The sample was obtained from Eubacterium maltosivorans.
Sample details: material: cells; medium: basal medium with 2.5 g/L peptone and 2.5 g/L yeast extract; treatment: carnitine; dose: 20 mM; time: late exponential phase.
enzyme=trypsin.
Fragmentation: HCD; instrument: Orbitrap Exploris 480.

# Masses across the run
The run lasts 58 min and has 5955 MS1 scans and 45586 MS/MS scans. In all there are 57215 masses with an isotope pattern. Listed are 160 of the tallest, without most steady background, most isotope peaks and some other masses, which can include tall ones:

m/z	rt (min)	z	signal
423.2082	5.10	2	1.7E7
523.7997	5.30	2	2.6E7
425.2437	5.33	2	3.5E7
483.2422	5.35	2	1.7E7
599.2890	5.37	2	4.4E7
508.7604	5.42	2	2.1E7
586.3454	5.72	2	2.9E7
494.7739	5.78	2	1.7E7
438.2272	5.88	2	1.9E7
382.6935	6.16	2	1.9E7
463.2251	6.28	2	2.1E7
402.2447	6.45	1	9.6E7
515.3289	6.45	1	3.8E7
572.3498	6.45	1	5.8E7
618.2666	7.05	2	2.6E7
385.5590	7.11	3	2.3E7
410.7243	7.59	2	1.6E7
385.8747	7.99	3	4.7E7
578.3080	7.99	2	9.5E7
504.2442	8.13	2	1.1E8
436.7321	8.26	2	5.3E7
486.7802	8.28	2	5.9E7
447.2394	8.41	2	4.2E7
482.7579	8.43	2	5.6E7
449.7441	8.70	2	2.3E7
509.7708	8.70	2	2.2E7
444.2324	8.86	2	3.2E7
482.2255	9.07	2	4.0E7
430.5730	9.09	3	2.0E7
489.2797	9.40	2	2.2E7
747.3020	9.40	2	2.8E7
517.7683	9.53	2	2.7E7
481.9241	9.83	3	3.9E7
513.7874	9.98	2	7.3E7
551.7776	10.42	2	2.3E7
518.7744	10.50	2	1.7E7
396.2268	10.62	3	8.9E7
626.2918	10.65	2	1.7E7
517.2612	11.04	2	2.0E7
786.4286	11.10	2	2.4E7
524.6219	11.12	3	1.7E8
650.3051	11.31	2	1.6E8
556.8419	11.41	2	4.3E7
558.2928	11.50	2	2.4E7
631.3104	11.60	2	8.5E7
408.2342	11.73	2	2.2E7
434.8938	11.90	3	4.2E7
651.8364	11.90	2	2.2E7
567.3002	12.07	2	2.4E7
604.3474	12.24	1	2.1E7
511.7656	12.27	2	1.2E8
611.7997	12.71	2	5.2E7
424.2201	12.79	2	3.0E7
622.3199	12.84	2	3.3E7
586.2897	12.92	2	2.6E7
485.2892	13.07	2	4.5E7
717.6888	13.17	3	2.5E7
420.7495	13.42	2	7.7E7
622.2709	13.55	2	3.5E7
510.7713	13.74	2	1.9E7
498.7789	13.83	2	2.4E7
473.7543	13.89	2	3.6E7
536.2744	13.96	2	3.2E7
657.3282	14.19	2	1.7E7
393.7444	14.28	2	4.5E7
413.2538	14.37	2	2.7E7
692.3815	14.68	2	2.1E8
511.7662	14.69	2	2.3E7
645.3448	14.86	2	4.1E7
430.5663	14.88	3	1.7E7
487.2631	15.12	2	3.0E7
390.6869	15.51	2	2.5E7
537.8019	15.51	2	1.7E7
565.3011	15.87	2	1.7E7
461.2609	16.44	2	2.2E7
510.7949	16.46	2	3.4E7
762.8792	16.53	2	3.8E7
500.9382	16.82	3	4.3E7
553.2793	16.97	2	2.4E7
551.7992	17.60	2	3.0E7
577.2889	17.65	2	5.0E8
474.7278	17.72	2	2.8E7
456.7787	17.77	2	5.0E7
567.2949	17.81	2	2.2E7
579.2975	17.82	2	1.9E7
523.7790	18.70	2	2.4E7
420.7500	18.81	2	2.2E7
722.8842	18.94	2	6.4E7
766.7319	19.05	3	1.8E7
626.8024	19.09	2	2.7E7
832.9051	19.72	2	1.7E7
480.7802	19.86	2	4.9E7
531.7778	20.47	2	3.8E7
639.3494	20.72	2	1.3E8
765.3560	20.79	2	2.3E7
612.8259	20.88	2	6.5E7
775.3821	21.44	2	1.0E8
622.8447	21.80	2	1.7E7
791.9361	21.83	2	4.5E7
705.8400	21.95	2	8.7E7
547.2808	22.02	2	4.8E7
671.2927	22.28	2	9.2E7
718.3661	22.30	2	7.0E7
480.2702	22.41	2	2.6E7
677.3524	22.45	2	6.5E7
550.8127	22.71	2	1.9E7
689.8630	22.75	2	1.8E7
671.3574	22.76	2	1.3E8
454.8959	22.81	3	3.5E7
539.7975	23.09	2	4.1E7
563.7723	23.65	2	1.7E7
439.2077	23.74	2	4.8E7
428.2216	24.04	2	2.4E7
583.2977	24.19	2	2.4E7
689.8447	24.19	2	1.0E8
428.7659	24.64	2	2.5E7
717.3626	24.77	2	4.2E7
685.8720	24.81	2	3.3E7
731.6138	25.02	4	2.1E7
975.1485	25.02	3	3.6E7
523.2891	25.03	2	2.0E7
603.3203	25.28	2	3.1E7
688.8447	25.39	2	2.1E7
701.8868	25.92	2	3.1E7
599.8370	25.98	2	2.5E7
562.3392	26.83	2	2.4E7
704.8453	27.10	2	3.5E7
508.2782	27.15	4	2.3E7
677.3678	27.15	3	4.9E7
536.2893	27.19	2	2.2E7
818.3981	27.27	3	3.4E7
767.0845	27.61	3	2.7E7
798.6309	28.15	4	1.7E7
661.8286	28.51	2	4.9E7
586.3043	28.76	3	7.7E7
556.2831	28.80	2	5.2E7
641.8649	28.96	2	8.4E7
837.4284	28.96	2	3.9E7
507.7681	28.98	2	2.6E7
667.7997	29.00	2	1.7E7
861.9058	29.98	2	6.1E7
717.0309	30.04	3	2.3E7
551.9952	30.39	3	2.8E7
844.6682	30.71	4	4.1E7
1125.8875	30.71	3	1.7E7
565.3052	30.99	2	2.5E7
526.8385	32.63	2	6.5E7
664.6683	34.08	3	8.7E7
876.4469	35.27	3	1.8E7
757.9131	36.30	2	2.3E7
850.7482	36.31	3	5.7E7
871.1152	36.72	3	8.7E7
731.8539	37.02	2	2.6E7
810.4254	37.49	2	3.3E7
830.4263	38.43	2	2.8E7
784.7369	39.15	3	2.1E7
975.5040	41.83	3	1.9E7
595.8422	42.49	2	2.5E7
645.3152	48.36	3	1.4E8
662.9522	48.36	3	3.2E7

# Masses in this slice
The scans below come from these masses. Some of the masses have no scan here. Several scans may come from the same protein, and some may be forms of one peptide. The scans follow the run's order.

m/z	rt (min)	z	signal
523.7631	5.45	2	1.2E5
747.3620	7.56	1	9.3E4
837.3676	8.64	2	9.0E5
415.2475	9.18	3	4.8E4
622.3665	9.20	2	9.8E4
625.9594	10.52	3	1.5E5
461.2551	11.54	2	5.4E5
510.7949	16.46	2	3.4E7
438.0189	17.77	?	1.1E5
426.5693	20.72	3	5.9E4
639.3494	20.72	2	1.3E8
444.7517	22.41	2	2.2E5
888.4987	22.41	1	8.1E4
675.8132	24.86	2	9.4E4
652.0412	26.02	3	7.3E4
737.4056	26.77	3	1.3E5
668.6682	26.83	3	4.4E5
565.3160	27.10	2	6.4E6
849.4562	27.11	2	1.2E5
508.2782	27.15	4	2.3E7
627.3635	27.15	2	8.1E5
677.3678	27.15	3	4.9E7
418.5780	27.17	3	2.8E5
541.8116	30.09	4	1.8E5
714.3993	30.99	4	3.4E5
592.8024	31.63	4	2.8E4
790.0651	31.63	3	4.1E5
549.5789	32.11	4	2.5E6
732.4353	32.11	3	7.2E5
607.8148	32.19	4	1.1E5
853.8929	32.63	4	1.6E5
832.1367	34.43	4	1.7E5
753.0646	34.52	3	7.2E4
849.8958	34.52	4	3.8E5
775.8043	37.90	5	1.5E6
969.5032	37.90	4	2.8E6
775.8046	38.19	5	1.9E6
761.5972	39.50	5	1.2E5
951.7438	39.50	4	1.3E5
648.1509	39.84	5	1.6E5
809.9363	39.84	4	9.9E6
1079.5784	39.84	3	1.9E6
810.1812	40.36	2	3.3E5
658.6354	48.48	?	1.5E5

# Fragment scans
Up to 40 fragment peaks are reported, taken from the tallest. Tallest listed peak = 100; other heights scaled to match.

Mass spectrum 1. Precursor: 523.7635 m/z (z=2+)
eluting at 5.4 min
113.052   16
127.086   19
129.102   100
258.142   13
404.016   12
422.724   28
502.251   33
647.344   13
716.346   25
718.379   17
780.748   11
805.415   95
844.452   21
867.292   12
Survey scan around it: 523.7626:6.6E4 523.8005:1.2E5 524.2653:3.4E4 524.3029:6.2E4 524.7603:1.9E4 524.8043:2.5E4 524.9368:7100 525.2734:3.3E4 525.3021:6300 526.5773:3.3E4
Assignment: AMKDVPEEK
Match confidence: very likely
From: dITP/XTP pyrophosphatase (CPZ25_017590, A0A4P9CD66)
Peak assignments: 129.102: y1-H2O; 258.142: y2-H2O; 422.724: y7++; 502.251: y4; 716.346: y6; 844.452: y7

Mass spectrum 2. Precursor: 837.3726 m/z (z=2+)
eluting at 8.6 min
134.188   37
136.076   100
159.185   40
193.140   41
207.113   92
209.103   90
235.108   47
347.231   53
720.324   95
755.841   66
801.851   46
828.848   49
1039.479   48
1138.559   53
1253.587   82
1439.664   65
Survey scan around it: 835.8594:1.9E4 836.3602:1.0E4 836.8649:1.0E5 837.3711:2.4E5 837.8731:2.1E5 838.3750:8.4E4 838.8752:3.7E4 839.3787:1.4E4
Assignment: YAGEDVTYRDNNEK
Match confidence: very likely
From: dITP/XTP pyrophosphatase (CPZ25_017590, A0A4P9CD66)
Peak assignments: 136.076: Imm-Y; 207.113: a2; 235.108: b2; 720.324: y12++; 755.841: y13++; 828.848: precursor-NH3++; 1039.479: y8; 1138.559: y9; 1253.587: y10; 1439.664: y12

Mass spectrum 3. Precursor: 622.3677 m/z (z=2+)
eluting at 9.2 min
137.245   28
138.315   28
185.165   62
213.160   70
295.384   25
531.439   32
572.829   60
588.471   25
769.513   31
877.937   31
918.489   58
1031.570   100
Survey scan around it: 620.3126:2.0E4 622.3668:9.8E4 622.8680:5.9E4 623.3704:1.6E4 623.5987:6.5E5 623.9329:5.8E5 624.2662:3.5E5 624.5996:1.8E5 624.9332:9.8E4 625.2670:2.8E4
Assignment: VLIDDDGKIKK
Match confidence: very likely
From: Dihydroorotase (CPZ25_011060, A0A4P9CAL4)
Peak assignments: 185.165: a2; 213.160: b2; 572.829: y10++; 918.489: y8; 1031.570: y9

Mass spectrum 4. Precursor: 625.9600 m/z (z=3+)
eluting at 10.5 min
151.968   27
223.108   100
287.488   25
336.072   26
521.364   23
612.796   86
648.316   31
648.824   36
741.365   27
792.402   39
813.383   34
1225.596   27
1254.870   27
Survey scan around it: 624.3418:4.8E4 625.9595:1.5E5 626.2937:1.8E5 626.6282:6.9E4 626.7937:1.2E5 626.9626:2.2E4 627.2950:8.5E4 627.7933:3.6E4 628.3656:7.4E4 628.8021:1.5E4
Assignment: SYAQMAPEEKNDISHR
Match confidence: very likely
From: dITP/XTP pyrophosphatase (CPZ25_017590, A0A4P9CD66)
Peak assignments: 223.108: a2; 612.796: y10++; 648.316: y11++; 741.365: y6; 813.383: y14++

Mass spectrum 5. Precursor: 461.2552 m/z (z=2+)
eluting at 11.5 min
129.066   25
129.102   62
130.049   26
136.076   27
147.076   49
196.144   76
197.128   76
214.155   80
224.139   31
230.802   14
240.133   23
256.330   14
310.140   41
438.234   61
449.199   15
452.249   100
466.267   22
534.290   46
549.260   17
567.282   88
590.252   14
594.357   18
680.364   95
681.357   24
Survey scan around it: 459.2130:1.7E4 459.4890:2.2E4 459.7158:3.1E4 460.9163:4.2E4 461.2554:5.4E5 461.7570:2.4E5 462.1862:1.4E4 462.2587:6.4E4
Assignment: QILEKYQ
Match confidence: near certain
From: dITP/XTP pyrophosphatase (CPZ25_017590, A0A4P9CD66)
Peak assignments: 129.066: y1-H2O; 130.049: y1-NH3; 136.076: Imm-Y; 147.076: y1; 214.155: a2; 224.139: b2-H2O; 310.140: y2; 438.234: y3; 452.249: precursor-H2O++; 466.267: b4-H2O; 534.290: internal LEKY; 549.260: y4-H2O; 567.282: y4; 594.357: b5-H2O; 680.364: y5

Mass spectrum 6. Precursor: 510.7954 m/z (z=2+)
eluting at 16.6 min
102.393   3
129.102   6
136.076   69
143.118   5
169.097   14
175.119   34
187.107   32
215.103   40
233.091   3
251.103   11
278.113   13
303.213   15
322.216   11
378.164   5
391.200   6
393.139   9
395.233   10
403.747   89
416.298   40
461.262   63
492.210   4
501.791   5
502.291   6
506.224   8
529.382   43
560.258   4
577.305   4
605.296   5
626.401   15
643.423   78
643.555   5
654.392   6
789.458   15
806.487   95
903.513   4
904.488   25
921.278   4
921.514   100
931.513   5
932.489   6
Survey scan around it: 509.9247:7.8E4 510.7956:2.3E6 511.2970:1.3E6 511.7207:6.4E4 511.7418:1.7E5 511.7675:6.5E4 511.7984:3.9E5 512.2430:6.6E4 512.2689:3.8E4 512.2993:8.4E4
Assignment: VDYNLLKR
Match confidence: near certain
From: Formate--tetrahydrofolate ligase (fhs, A0A4P9C900)
Peak assignments: 136.076: Imm-Y; 175.119: y1; 187.107: a2; 215.103: b2; 278.113: internal YN; 303.213: y2; 322.216: y5++; 378.164: b3; 391.200: internal YNL; 393.139: internal DYN; 395.233: y6-NH3++; 403.747: y6++; 416.298: y3; 461.262: y7++; 492.210: b4; 501.791: precursor-H2O++; 502.291: precursor-H2O++ iso1; 506.224: internal DYNL; 529.382: y4; 605.296: b5; 626.401: y5-NH3; 643.423: y5; 789.458: y6-NH3; 806.487: y6; 904.488: y7-NH3; 921.514: y7

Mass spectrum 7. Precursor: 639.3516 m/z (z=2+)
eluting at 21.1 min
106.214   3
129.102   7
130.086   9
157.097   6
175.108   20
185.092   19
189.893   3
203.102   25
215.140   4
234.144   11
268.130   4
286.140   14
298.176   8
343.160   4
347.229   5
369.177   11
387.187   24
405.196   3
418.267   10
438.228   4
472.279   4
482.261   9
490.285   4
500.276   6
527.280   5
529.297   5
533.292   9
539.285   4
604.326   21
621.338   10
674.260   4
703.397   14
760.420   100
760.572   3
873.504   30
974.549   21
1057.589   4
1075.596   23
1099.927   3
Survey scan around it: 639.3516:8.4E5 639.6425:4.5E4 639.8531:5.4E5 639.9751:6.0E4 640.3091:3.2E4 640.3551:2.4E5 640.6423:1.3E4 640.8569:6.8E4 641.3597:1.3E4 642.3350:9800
Assignment: TTTTIGVADALSK
Match confidence: near certain
From: Formate--tetrahydrofolate ligase (fhs, A0A4P9C900)
Peak assignments: 129.102: y1-H2O; 130.086: y1-NH3; 157.097: internal GV; 175.108: a2; 185.092: b2-H2O; 203.102: b2; 215.140: internal TI; 234.144: y2; 286.140: b3-H2O; 343.160: internal GVAD; 347.229: y3; 387.187: b4-H2O; 405.196: b4; 418.267: y4; 500.276: b5-H2O; 529.297: y11-H2O++; 533.292: y5; 604.326: y6; 703.397: y7; 760.420: y8; 873.504: y9; 974.549: y10; 1057.589: y11-H2O; 1075.596: y11

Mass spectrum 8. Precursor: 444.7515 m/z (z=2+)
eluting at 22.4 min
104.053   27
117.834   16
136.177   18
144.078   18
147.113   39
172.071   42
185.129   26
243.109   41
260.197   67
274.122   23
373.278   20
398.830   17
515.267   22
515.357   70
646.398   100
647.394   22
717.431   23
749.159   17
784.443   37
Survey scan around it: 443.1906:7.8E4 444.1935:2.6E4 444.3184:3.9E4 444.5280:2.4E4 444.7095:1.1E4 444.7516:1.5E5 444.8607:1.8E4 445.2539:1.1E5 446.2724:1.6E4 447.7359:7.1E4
Assignment: NGAMAALLK
Match confidence: near certain
From: Formate--tetrahydrofolate ligase (fhs, A0A4P9C900)
Peak assignments: 104.053: Imm-M; 144.078: a2; 147.113: y1; 172.071: b2; 185.129: internal AL; 243.109: b3; 260.197: y2; 274.122: internal AMA; 373.278: y3; 515.357: y5; 646.398: y6; 717.431: y7

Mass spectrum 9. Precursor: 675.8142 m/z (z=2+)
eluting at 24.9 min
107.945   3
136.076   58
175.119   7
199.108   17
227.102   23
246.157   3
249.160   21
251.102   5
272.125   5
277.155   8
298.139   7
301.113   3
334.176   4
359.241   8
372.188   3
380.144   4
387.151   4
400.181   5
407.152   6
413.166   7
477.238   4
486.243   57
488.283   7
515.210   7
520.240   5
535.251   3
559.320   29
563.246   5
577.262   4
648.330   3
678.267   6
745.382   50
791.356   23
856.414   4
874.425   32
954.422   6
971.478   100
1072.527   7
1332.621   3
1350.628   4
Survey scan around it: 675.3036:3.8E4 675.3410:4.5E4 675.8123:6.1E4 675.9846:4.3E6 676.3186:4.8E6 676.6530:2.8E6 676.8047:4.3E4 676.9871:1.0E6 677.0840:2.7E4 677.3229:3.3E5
Assignment: DYTPEADAEIAR
Match confidence: near certain
From: Formate--tetrahydrofolate ligase (fhs, A0A4P9C900)
Peak assignments: 136.076: Imm-Y; 175.119: y1; 199.108: internal TP; 227.102: internal PE; 246.157: y2; 251.102: a2; 298.139: internal PEA; 359.241: y3; 380.144: b3; 387.151: internal EADA; 413.166: internal PEAD; 477.238: y9-H2O++; 486.243: y9++; 488.283: y4; 559.320: y5; 745.382: y7; 856.414: y8-H2O; 874.425: y8; 971.478: y9; 1072.527: y10

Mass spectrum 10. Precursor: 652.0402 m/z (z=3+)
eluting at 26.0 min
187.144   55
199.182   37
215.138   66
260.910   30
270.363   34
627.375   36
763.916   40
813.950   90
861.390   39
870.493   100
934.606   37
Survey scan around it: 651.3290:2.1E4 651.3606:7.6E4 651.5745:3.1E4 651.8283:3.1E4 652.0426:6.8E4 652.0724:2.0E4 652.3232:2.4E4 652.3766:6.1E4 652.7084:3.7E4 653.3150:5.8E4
Assignment: TLITNVEIIDATGRRPGK
Match confidence: toss-up
From: Dihydroorotase (CPZ25_011060, A0A4P9CAL4), if the peptide is right
Peak assignments: 187.144: a2; 215.138: b2; 813.950: y15++; 870.493: y16++

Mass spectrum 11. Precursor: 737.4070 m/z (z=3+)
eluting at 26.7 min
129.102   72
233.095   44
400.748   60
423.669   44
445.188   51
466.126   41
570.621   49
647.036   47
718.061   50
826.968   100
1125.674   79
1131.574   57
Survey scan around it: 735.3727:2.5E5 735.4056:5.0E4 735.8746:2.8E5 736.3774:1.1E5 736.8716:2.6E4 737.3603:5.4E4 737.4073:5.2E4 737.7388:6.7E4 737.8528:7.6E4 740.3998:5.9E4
Assignment: SDIEIAQEAKPLDIREIAAK
Match confidence: toss-up
From: Formate--tetrahydrofolate ligase (fhs, A0A4P9C900), if the peptide is right
Peak assignments: 129.102: y1-H2O; 400.748: y7++; 445.188: b4; 826.968: y15++; 1125.674: y10

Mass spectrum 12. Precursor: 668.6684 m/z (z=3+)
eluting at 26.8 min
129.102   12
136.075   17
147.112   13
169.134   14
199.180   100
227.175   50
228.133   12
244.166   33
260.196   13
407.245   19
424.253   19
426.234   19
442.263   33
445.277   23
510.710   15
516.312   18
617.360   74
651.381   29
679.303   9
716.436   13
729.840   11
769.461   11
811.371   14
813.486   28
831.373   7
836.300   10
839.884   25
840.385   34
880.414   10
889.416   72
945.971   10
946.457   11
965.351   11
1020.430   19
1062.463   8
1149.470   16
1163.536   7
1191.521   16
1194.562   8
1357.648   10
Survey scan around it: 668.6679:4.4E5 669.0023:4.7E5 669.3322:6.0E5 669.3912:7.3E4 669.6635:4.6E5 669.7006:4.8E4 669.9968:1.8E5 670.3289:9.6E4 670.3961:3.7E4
Assignment: IIVGYTYDDEPVTAGQLK and a sodium ion in place of a proton (+21.982 Da), position not fixed by the fragments
Match confidence: very likely
From: Formate--tetrahydrofolate ligase (fhs, A0A4P9C900)
Peak assignments: 129.102: y1-H2O; 136.075: Imm-Y; 147.112: y1; 199.180: a2; 227.175: b2; 260.196: y2; 407.245: y8++; 426.234: internal PVTAG; 445.277: y4; 516.312: y5; 617.360: y6; 679.303: y12++; 716.436: y7; 729.840: y13++; 811.371: y14++; 813.486: y8; 831.373: y15-NH3++; 839.884: y15++; 840.385: y15++ iso1; 880.414: y16-H2O++; 889.416: y16++; 945.971: y17++; 1062.463: b9; 1191.521: b10; 1194.562: y11; 1357.648: y12

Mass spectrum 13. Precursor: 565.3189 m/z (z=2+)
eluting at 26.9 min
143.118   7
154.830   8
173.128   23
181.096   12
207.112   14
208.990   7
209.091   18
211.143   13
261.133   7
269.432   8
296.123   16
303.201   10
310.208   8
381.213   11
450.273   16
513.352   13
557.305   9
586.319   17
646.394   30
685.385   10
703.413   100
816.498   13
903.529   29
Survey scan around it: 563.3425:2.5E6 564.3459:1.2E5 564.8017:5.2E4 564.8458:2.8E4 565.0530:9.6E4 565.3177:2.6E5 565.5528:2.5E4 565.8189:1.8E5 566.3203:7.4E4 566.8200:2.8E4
Assignment: EPSLGPVFGVK
Match confidence: very likely
From: Formate--tetrahydrofolate ligase (fhs, A0A4P9C900)
Peak assignments: 209.091: b2-H2O; 296.123: b3-H2O; 303.201: y3; 450.273: y4; 646.394: y6; 703.413: y7; 816.498: y8; 903.529: y9

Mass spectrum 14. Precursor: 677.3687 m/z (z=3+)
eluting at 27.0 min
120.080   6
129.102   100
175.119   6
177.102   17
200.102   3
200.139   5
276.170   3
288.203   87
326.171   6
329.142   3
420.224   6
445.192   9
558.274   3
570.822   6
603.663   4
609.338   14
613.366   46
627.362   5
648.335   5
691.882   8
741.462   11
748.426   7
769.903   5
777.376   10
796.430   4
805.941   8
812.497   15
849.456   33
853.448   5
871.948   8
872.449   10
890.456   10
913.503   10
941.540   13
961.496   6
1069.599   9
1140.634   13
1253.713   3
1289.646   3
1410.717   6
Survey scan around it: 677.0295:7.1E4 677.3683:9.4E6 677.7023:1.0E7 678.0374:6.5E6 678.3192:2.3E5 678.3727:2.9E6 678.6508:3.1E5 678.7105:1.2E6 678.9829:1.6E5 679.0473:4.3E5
Assignment: GFKSDIEIAQEAKPLDIR
Match confidence: near certain
From: Formate--tetrahydrofolate ligase (fhs, A0A4P9C900)
Peak assignments: 120.080: Imm-F; 175.119: y1; 177.102: a2; 200.102: internal AQ; 200.139: internal AK; 276.170: internal FK; 288.203: y2; 326.171: internal PLD; 329.142: internal AQE; 420.224: b4; 445.192: internal SDIE; 570.822: y10++; 609.338: y16+++; 613.366: y5; 627.362: y11++; 648.335: b6; 691.882: y12++; 741.462: y6; 748.426: y13++; 777.376: b7; 805.941: y14++; 812.497: y7; 849.456: y15++; 871.948: b16++; 872.449: b8-H2O; 890.456: b8; 913.503: y16++; 941.540: y8; 961.496: b9; 1069.599: y9; 1140.634: y10; 1253.713: y11; 1289.646: b12

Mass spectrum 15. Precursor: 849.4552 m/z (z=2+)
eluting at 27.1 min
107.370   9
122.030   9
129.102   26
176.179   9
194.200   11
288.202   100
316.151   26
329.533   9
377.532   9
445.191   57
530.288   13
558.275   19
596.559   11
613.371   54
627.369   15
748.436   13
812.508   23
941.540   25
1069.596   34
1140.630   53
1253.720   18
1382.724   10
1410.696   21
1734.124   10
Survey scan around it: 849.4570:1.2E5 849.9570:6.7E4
Relative to scan 14, the neutral mass is about 332.19 Da lighter. The peaks in common include scan 14's y5, y7, y8, y9, y10, y11, y11++ and y13++. Moved by the same mass: that scan's b6 to 316.151 (b3 here), b7 to 445.191 (b4 here), b8 to 558.275 (b5 here).
Assignment: SDIEIAQEAKPLDIR
Match confidence: near certain
From: Formate--tetrahydrofolate ligase (fhs, A0A4P9C900)
Peak assignments: 288.202: y2; 316.151: b3; 445.191: b4; 558.275: b5; 613.371: y5; 627.369: y11++; 748.436: y13++; 812.508: y7; 941.540: y8; 1069.596: y9; 1140.630: y10; 1253.720: y11; 1382.724: a13; 1410.696: b13

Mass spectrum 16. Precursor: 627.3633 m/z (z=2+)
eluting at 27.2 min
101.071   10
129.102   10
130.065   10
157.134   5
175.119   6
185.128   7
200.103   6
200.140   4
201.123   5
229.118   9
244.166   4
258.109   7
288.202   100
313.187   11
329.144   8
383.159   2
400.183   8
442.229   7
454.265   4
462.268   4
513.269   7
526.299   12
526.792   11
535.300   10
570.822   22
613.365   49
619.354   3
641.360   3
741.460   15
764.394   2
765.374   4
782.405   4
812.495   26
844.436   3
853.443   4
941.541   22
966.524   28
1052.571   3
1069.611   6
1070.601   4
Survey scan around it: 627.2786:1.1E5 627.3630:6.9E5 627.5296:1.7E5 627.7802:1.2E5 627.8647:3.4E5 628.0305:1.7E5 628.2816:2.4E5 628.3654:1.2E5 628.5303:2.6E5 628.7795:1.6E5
Relative to scan 15, this peptide measures about 444.18 Da lighter. The peaks in common include that scan's y2, y5, y7 and y8. Moved by the same mass: scan 15's b13 to 966.524 (b9 here).
Assignment: IAQEAKPLDIR
Match confidence: near certain
From: Formate--tetrahydrofolate ligase (fhs, A0A4P9C900)
Peak assignments: 101.071: Imm-Q; 157.134: a2; 175.119: y1; 185.128: b2; 200.103: internal AQ; 200.140: internal AK; 201.123: internal LD-CO; 229.118: internal LD; 258.109: internal QE; 288.202: y2; 313.187: b3; 329.144: internal AQE; 400.183: internal AQEA; 442.229: b4; 454.265: internal KPLD; 462.268: y8-H2O++; 513.269: b5; 526.299: y9-H2O++; 526.792: y9-NH3++; 535.300: y9++; 570.822: y10++; 613.365: y5; 641.360: b6; 741.460: y6; 812.495: y7; 941.541: y8; 966.524: b9; 1052.571: y9-NH3

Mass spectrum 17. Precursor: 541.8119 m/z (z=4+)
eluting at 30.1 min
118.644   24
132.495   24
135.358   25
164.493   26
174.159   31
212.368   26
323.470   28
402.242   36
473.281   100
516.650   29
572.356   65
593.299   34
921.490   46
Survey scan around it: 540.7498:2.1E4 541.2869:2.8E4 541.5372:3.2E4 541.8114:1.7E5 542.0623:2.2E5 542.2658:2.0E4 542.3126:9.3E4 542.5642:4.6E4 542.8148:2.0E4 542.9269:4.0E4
Assignment: HVENITQVYKLPAVVAINR
Match confidence: very likely
From: Formate--tetrahydrofolate ligase (fhs, A0A4P9C900)
Peak assignments: 402.242: y3; 473.281: y4; 572.356: y5; 593.299: b5; 921.490: b8

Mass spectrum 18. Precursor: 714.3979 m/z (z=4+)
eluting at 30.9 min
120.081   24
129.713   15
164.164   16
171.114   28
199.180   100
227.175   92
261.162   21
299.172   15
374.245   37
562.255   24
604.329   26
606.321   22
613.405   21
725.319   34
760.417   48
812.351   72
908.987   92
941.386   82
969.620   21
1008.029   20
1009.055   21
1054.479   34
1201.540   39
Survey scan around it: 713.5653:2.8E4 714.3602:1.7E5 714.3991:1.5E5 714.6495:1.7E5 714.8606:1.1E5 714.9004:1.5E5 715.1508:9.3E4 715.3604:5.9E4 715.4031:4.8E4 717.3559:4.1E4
Assignment: LILTTAINPTPAGEGKTTTTIGVADALSK
Match confidence: toss-up
From: Formate--tetrahydrofolate ligase (fhs, A0A4P9C900), if the peptide is right
Peak assignments: 171.114: internal IG; 199.180: a2; 227.175: b2; 299.172: internal AIN; 604.329: y6; 606.321: y19+++; 760.417: y8; 908.987: y19++; 1008.029: y21++
Likely co-fragmented peptide: LLFLESYSGGADR (2+), giving 374.245: b3; 562.255: y6; 725.319: y7; 812.351: y8; 1054.479: y10; 1201.540: y11

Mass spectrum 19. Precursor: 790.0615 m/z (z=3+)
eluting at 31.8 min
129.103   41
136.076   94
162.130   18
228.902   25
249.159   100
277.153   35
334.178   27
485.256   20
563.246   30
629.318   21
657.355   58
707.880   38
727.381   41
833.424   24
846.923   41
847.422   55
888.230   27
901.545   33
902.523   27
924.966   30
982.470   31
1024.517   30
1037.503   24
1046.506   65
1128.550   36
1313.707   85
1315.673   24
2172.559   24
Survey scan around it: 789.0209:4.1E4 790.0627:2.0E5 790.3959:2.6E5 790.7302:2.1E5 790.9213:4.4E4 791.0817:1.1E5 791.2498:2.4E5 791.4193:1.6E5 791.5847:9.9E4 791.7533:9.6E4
Assignment: IYGADGVDYTPEADAEIARLTK
Match confidence: very likely
From: Formate--tetrahydrofolate ligase (fhs, A0A4P9C900)
Peak assignments: 129.103: y1-H2O; 136.076: Imm-Y; 249.159: a2; 277.153: b2; 334.178: b3; 657.355: y12++; 707.880: y13++; 846.923: y15++; 847.422: y15++ iso1; 901.545: y8; 924.966: y17++; 982.470: y18++; 1037.503: y20-H2O++; 1046.506: y20++; 1313.707: y12

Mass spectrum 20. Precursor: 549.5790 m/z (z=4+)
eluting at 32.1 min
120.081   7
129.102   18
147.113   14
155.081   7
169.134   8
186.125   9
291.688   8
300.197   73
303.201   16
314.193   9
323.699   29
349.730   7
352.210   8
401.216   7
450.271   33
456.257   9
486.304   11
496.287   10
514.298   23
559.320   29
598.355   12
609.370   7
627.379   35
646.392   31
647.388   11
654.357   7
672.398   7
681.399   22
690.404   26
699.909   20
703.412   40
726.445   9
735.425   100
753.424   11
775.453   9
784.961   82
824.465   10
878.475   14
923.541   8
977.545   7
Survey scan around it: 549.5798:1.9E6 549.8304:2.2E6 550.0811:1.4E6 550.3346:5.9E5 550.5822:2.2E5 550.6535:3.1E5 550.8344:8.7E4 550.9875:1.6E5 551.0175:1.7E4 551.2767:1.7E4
Against scan 13, this peptide measures about 1065.66 Da heavier. Shared peaks include that scan's y3, y4, y6 and y7.
Assignment: LGKNTLVALREPSLGPVFGVK
Match confidence: near certain
From: Formate--tetrahydrofolate ligase (fhs, A0A4P9C900)
Peak assignments: 120.081: Imm-F; 129.102: y1-H2O; 147.113: y1; 155.081: internal GP; 186.125: internal GK; 303.201: y3; 314.193: b6++; 323.699: y6++; 352.210: y7++; 401.216: internal GKNT; 450.271: y4; 486.304: a5; 496.287: b5-H2O; 514.298: b5; 598.355: b11++; 609.370: b6-H2O; 627.379: b6; 646.392: y6; 681.399: b13-H2O++; 690.404: b13++; 699.909: y13++; 703.412: y7; 726.445: b7; 735.425: y14++; 775.453: b15++; 784.961: y15++
Likely co-fragmented peptide: RGIEPPIDVLPSLSR (3+), giving 456.257: b4; 559.320: y5; 672.398: y6; 878.475: b8; 977.545: b9

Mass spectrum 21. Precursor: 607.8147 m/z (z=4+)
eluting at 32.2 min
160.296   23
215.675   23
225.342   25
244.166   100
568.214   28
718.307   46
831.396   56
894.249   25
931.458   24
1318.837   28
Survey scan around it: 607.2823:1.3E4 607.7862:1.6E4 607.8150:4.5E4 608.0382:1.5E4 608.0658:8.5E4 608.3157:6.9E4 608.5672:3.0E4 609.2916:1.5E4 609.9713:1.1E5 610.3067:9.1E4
Assignment: ERYPGDLVLVDLDAEERVDPK
Match confidence: toss-up
From: Dihydroorotase (CPZ25_011060, A0A4P9CAL4), if the peptide is right
Peak assignments: 244.166: y2; 718.307: b6; 831.396: b7

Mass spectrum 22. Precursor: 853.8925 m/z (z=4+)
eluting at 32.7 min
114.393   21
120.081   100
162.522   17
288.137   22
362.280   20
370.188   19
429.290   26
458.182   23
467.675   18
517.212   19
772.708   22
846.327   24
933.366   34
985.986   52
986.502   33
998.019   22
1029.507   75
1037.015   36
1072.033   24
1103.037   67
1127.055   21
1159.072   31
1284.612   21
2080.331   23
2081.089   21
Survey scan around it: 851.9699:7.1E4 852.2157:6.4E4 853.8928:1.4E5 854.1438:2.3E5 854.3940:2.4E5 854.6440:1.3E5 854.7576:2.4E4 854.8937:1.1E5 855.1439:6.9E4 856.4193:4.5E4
Assignment: LC(pam)EEGENSFQFSYEDDM(ox)SIKDKINAIATK
Match confidence: toss-up
From: Formate--tetrahydrofolate ligase (fhs, A0A4P9C900), if the peptide is right
Peak assignments: 120.081: Imm-F; 288.137: b2; 846.327: b7; 933.366: b8; 985.986: y17++; 1029.507: y18++; 1103.037: y19++

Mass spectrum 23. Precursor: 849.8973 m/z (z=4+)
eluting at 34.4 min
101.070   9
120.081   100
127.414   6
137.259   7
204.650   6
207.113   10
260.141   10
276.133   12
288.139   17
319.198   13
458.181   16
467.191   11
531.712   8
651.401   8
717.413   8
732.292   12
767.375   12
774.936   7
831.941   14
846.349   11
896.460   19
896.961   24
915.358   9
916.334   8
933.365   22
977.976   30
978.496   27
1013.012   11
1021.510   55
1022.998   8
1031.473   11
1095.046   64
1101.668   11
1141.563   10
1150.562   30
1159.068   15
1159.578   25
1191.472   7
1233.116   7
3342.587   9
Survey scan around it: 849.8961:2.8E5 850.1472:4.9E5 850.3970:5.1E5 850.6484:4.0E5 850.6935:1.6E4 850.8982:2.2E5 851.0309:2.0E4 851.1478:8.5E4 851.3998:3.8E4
Assignment: LC(pam)EEGENSFQFSYEDDMSIKDKINAIATK
Match confidence: toss-up
From: Formate--tetrahydrofolate ligase (fhs, A0A4P9C900), if the peptide is right
Peak assignments: 101.070: Imm-Q; 120.081: Imm-F; 260.141: a2; 276.133: internal FQ; 288.139: b2; 319.198: y3; 651.401: y12++; 732.292: b6; 831.941: y15++; 896.460: y16++; 896.961: y16++ iso1; 915.358: b8-H2O; 916.334: b8-NH3; 933.365: b8; 1013.012: y18-NH3++; 1021.510: y18++; 1095.046: y19++; 1101.668: y10; 1150.562: y20-NH3++; 1159.068: y20++; 1159.578: y20++ iso1; 1191.472: b10-NH3

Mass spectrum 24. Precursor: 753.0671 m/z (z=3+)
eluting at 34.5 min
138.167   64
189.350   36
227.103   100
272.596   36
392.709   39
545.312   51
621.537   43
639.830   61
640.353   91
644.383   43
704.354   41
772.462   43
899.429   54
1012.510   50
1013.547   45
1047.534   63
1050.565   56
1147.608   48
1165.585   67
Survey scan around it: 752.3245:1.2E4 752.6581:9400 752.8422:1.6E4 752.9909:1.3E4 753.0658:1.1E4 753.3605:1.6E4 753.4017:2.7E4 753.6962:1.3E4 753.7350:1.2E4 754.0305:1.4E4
Assignment: ALLDKDYEVVVLDNLSTGHR
Match confidence: toss-up
From: UDP-glucose 4-epimerase (galE, A0A4P9C6I2), if the peptide is right
Peak assignments: 392.709: y7++; 899.429: y8; 1012.510: y9; 1047.534: b9

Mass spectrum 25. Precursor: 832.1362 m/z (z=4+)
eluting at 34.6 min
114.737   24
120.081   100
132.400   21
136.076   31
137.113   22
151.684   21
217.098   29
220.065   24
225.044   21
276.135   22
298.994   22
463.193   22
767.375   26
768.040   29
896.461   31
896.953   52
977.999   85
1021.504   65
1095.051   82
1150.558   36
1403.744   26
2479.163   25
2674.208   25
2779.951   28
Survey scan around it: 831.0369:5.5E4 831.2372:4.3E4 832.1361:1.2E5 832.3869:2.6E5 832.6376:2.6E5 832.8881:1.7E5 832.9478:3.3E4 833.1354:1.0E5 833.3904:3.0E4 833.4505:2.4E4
Assignment: LCEEGENSFQFSYEDDMSIKDKINAIATK
Match confidence: toss-up
From: Formate--tetrahydrofolate ligase (fhs, A0A4P9C900), if the peptide is right
Peak assignments: 120.081: Imm-F; 136.076: Imm-Y; 217.098: b2; 276.135: internal FQ; 896.461: y16++; 977.999: y17++; 1021.504: y18++; 1095.051: y19++; 1150.558: y20-NH3++

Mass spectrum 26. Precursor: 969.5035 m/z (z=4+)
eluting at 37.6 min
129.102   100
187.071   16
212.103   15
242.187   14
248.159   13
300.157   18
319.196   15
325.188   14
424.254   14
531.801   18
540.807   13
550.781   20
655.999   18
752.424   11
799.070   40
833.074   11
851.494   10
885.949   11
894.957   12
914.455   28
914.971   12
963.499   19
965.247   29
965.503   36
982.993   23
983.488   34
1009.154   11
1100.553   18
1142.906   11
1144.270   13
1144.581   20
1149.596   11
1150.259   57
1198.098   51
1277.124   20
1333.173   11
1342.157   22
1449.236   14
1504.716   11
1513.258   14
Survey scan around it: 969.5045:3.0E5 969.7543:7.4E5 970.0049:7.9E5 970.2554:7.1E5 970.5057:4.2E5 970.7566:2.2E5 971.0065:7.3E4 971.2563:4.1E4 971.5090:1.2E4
Assignment: DALKPNLVQTLEGTPSFVHGGPFANIAHGC(pam)NSVIATK
Match confidence: long shot
From: Formate--tetrahydrofolate ligase (fhs, A0A4P9C900), if the peptide is right
Peak assignments: 129.102: y1-H2O; 187.071: b2; 212.103: internal PN; 242.187: internal LK; 248.159: y2; 300.157: b3; 319.196: y3; 325.188: internal PNL; 424.254: internal PNLV; 531.801: b10-H2O++; 540.807: b10++; 550.781: y10++; 752.424: b7; 799.070: y23+++; 851.494: b8; 885.949: y17++; 914.455: y18++; 963.499: y9; 965.247: precursor-NH3++++; 965.503: precursor-NH3++++ iso1; 982.993: y19++; 983.488: y19++ iso1; 1100.553: y10; 1149.596: y22++; 1198.098: y23++; 1277.124: y25++

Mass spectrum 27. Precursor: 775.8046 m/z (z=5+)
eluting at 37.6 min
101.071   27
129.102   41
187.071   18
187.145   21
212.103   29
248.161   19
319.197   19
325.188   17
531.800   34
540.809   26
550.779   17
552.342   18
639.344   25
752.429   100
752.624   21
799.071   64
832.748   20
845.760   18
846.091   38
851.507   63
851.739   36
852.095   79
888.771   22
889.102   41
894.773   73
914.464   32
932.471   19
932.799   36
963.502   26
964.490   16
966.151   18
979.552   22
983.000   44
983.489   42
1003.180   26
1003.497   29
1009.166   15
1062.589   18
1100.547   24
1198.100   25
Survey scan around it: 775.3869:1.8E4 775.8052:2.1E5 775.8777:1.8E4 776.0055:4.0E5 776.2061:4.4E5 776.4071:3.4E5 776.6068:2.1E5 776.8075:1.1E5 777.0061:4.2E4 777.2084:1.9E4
Assignment: DALKPNLVQTLEGTPSFVHGGPFANIAHGC(pam)NSVIATK
Match confidence: long shot
From: Formate--tetrahydrofolate ligase (fhs, A0A4P9C900), if the peptide is right
Peak assignments: 101.071: Imm-Q; 129.102: y1-H2O; 187.071: b2; 212.103: internal PN; 248.161: y2; 319.197: y3; 325.188: internal PNL; 531.800: b10-H2O++; 540.809: b10++; 550.779: y10++; 639.344: b6; 752.429: b7; 799.071: y23+++; 832.748: y24+++; 851.507: b8; 894.773: y26+++; 914.464: y18++; 932.471: y27+++; 932.799: y27+++ iso1; 963.502: y9; 966.151: y28+++; 979.552: b9; 983.000: y19++; 1062.589: b10-H2O; 1100.547: y10; 1198.100: y23++

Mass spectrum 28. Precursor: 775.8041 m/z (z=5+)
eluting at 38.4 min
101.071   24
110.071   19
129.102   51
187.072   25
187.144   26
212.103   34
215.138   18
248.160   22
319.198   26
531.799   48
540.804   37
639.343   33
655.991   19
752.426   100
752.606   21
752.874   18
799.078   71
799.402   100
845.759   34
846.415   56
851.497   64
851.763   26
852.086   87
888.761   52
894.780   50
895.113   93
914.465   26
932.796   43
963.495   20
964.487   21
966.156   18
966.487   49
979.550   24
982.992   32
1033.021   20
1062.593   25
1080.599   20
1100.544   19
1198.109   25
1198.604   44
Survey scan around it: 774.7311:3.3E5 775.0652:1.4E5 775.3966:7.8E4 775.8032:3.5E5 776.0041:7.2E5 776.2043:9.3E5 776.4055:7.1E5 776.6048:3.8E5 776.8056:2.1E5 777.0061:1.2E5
Assignment: DALKPNLVQTLEGTPSFVHGGPFANIAHGC(pam)NSVIATK
Match confidence: long shot
From: Formate--tetrahydrofolate ligase (fhs, A0A4P9C900), if the peptide is right
Peak assignments: 101.071: Imm-Q; 110.071: Imm-H; 129.102: y1-H2O; 187.072: b2; 187.144: internal TL-CO; 212.103: internal PN; 215.138: internal TL; 248.160: y2; 319.198: y3; 531.799: b10-H2O++; 540.804: b10++; 639.343: b6; 752.426: b7; 799.078: y23+++; 851.497: b8; 851.763: y25+++; 894.780: y26+++; 895.113: y26+++ iso1; 914.465: y18++; 963.495: y9; 966.156: y28+++; 966.487: y28+++ iso1; 979.550: b9; 982.992: y19++; 1062.593: b10-H2O; 1080.599: b10; 1100.544: y10; 1198.109: y23++; 1198.604: y23++ iso1

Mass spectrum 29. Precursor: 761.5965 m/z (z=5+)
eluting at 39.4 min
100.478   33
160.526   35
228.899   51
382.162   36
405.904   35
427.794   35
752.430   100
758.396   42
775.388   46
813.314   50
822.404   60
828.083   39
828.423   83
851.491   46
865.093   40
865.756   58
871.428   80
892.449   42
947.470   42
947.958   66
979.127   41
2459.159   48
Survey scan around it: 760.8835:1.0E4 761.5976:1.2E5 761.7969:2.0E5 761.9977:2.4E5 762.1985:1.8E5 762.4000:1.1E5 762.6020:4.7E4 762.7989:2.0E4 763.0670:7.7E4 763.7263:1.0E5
Assignment: DALKPNLVQTLEGTPSFVHGGPFANIAHGCNSVIATK
Match confidence: toss-up
From: Formate--tetrahydrofolate ligase (fhs, A0A4P9C900), if the peptide is right
Peak assignments: 752.430: b7; 775.388: y23+++; 828.083: y25+++; 828.423: y25+++ iso1; 851.491: b8; 892.449: y9; 947.470: y19++

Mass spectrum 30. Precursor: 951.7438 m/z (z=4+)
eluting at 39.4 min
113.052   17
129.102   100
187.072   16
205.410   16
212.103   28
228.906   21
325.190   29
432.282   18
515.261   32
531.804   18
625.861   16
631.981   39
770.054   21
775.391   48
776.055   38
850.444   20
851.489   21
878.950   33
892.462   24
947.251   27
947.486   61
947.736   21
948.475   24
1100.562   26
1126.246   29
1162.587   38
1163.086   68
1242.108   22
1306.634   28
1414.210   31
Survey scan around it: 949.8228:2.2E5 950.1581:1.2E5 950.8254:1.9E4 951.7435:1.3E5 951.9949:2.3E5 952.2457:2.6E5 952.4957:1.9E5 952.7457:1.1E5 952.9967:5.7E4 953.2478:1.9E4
Assignment: DALKPNLVQTLEGTPSFVHGGPFANIAHGCNSVIATK
Match confidence: very likely
From: Formate--tetrahydrofolate ligase (fhs, A0A4P9C900)
Peak assignments: 129.102: y1-H2O; 187.072: b2; 212.103: internal PN; 325.190: internal PNL; 432.282: y4; 515.261: y10++; 531.804: b10-H2O++; 631.981: y19+++; 775.391: y23+++; 850.444: y17++; 851.489: b8; 878.950: y18++; 892.462: y9; 947.251: precursor-H2O++++; 947.486: y19++; 1100.562: y11; 1126.246: y33+++; 1162.587: y23++; 1163.086: y23++ iso1

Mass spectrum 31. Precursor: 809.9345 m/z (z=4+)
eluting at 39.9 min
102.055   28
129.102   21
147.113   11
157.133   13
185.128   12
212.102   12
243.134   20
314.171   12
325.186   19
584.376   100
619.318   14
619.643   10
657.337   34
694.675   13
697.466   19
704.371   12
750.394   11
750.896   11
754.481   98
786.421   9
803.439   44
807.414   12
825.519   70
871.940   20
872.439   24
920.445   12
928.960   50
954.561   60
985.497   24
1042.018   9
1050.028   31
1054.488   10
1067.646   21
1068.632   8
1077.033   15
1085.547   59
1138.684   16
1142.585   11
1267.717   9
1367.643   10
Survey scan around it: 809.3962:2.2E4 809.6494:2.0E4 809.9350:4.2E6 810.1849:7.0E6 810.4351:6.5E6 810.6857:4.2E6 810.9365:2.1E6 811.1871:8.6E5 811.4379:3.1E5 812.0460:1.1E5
Assignment: ALKYNGGVPKDELNNENLEALEAGLPNLLK
Match confidence: near certain
From: Formate--tetrahydrofolate ligase (fhs, A0A4P9C900)
Peak assignments: 102.055: Imm-E; 129.102: y1-H2O; 147.113: y1; 157.133: a2; 185.128: b2; 212.102: internal PN; 243.134: internal EL; 314.171: internal LEA; 325.186: internal LPN; 584.376: y5; 619.643: b17+++; 657.337: b18+++; 697.466: y6; 704.371: b7; 750.394: b14++; 750.896: b14++ iso1; 754.481: y7; 786.421: b8-NH3; 803.439: b8; 807.414: b15++; 825.519: y8; 871.940: b16++; 872.439: b16++ iso1; 920.445: b17-NH3++; 928.960: b17++; 954.561: y9; 985.497: b18++; 1050.028: b19++; 1067.646: y10; 1077.033: b20-NH3++; 1085.547: b20++; 1138.684: y11; 1267.717: y12

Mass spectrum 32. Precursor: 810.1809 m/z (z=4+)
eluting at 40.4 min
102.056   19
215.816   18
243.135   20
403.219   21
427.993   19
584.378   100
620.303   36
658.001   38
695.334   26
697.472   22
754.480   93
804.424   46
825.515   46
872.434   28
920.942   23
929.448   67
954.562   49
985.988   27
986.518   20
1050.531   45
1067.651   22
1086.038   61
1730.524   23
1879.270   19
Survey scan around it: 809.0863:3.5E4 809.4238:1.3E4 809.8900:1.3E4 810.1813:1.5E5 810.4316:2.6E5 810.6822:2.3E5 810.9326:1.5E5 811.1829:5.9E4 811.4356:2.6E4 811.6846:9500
Against scan 31, the neutral mass is about 0.99 Da heavier. Recurring here: that scan's y5, y6, y7, y8, y9 and y10. Moved by the same mass, divided by the ion's charge: scan 31's b8 to 804.424, b16++ to 872.434, b17++ to 929.448, b18++ to 985.988, b19++ to 1050.531.
Assignment: ALKYN(deam)GGVPKDELNNENLEALEAGLPNLLK
Match confidence: likely
From: Formate--tetrahydrofolate ligase (fhs, A0A4P9C900), if the peptide is right
Peak assignments: 102.056: Imm-E; 243.135: internal EL; 584.378: y5; 697.472: y6; 754.480: y7; 804.424: b8; 825.515: y8; 872.434: b16++; 920.942: b17-NH3++; 929.448: b17++; 954.562: y9; 985.988: b18++; 1050.531: b19++; 1067.651: y10; 1086.038: b20++

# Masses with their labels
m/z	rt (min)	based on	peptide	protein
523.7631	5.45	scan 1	AMKDVPEEK	dITP/XTP pyrophosphatase (A0A4P9CD66)
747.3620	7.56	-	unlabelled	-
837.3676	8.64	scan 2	YAGEDVTYRDNNEK	dITP/XTP pyrophosphatase (A0A4P9CD66)
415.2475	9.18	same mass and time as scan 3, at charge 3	VLIDDDGKIKK	Dihydroorotase (A0A4P9CAL4)
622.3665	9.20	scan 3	VLIDDDGKIKK	Dihydroorotase (A0A4P9CAL4)
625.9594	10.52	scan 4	SYAQMAPEEKNDISHR	dITP/XTP pyrophosphatase (A0A4P9CD66)
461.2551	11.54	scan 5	QILEKYQ	dITP/XTP pyrophosphatase (A0A4P9CD66)
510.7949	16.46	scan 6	VDYNLLKR	fhs
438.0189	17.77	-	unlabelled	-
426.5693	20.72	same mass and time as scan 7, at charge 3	TTTTIGVADALSK	fhs
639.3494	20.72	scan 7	TTTTIGVADALSK	fhs
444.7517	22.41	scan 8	NGAMAALLK	fhs
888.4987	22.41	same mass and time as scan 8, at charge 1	NGAMAALLK	fhs
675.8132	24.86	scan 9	DYTPEADAEIAR	fhs
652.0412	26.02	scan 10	TLITNVEIIDATGRRPGK (uncertain)	Dihydroorotase (A0A4P9CAL4), if the peptide is right
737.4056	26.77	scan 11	SDIEIAQEAKPLDIREIAAK (uncertain)	fhs, if the peptide is right
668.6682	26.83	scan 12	IIVGYTYDDEPVTAGQLK with a sodium ion in place of a proton (+21.982 Da) (unlocalised)	fhs
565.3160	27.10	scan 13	EPSLGPVFGVK	fhs
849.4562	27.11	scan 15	SDIEIAQEAKPLDIR	fhs
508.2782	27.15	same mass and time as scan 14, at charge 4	GFKSDIEIAQEAKPLDIR	fhs
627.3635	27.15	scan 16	IAQEAKPLDIR	fhs
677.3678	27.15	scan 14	GFKSDIEIAQEAKPLDIR	fhs
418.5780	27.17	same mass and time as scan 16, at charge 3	IAQEAKPLDIR	fhs
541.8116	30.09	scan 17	HVENITQVYKLPAVVAINR	fhs
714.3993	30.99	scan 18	LILTTAINPTPAGEGKTTTTIGVADALSK (uncertain)	fhs, if the peptide is right
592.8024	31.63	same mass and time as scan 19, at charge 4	IYGADGVDYTPEADAEIARLTK	fhs
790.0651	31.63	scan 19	IYGADGVDYTPEADAEIARLTK	fhs
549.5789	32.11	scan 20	LGKNTLVALREPSLGPVFGVK	fhs
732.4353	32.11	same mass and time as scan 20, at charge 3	LGKNTLVALREPSLGPVFGVK	fhs
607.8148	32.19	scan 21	ERYPGDLVLVDLDAEERVDPK (uncertain)	Dihydroorotase (A0A4P9CAL4), if the peptide is right
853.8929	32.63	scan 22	LC(pam)EEGENSFQFSYEDDM(ox)SIKDKINAIATK (only a guess)	fhs, if the peptide is right
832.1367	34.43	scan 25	LCEEGENSFQFSYEDDMSIKDKINAIATK (uncertain)	fhs, if the peptide is right
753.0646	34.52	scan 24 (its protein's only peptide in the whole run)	ALLDKDYEVVVLDNLSTGHR (uncertain)	galE, if the peptide is right (rests on one peptide)
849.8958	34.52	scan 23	LC(pam)EEGENSFQFSYEDDMSIKDKINAIATK (only a guess)	fhs, if the peptide is right
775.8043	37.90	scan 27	DALKPNLVQTLEGTPSFVHGGPFANIAHGC(pam)NSVIATK (only a guess)	fhs, if the peptide is right
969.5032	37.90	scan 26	DALKPNLVQTLEGTPSFVHGGPFANIAHGC(pam)NSVIATK (only a guess)	fhs, if the peptide is right
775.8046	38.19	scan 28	DALKPNLVQTLEGTPSFVHGGPFANIAHGC(pam)NSVIATK (only a guess)	fhs, if the peptide is right
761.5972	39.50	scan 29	DALKPNLVQTLEGTPSFVHGGPFANIAHGCNSVIATK (uncertain)	fhs, if the peptide is right
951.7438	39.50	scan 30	DALKPNLVQTLEGTPSFVHGGPFANIAHGCNSVIATK	fhs
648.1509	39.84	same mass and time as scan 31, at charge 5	ALKYNGGVPKDELNNENLEALEAGLPNLLK	fhs
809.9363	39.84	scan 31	ALKYNGGVPKDELNNENLEALEAGLPNLLK	fhs
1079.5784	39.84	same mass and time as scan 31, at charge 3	ALKYNGGVPKDELNNENLEALEAGLPNLLK	fhs
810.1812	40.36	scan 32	ALKYN(deam)GGVPKDELNNENLEALEAGLPNLLK (uncertain)	fhs, if the peptide is right
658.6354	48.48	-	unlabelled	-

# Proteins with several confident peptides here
- Scans 1, 2, 4 and 5: 4 peptides of dITP/XTP pyrophosphatase (CPZ25_017590, A0A4P9CD66). These scans cover residues 91-104, 108-116, 169-184 and 193-199 of its 199 residues.
- Scans 6, 7, 8, 9, 12, 13, 14, 15, 16, 17, 19, 20, 30 and 31: 14 peptides of Formate--tetrahydrofolate ligase (fhs, A0A4P9C900). These scans cover residues 2-19, 42-49, 73-106, 223-240, 242-287, 335-383 and 458-479 of its 559 residues. Scans 11, 18, 22, 23, 25, 26, 27, 28, 29 and 32 may belong here too.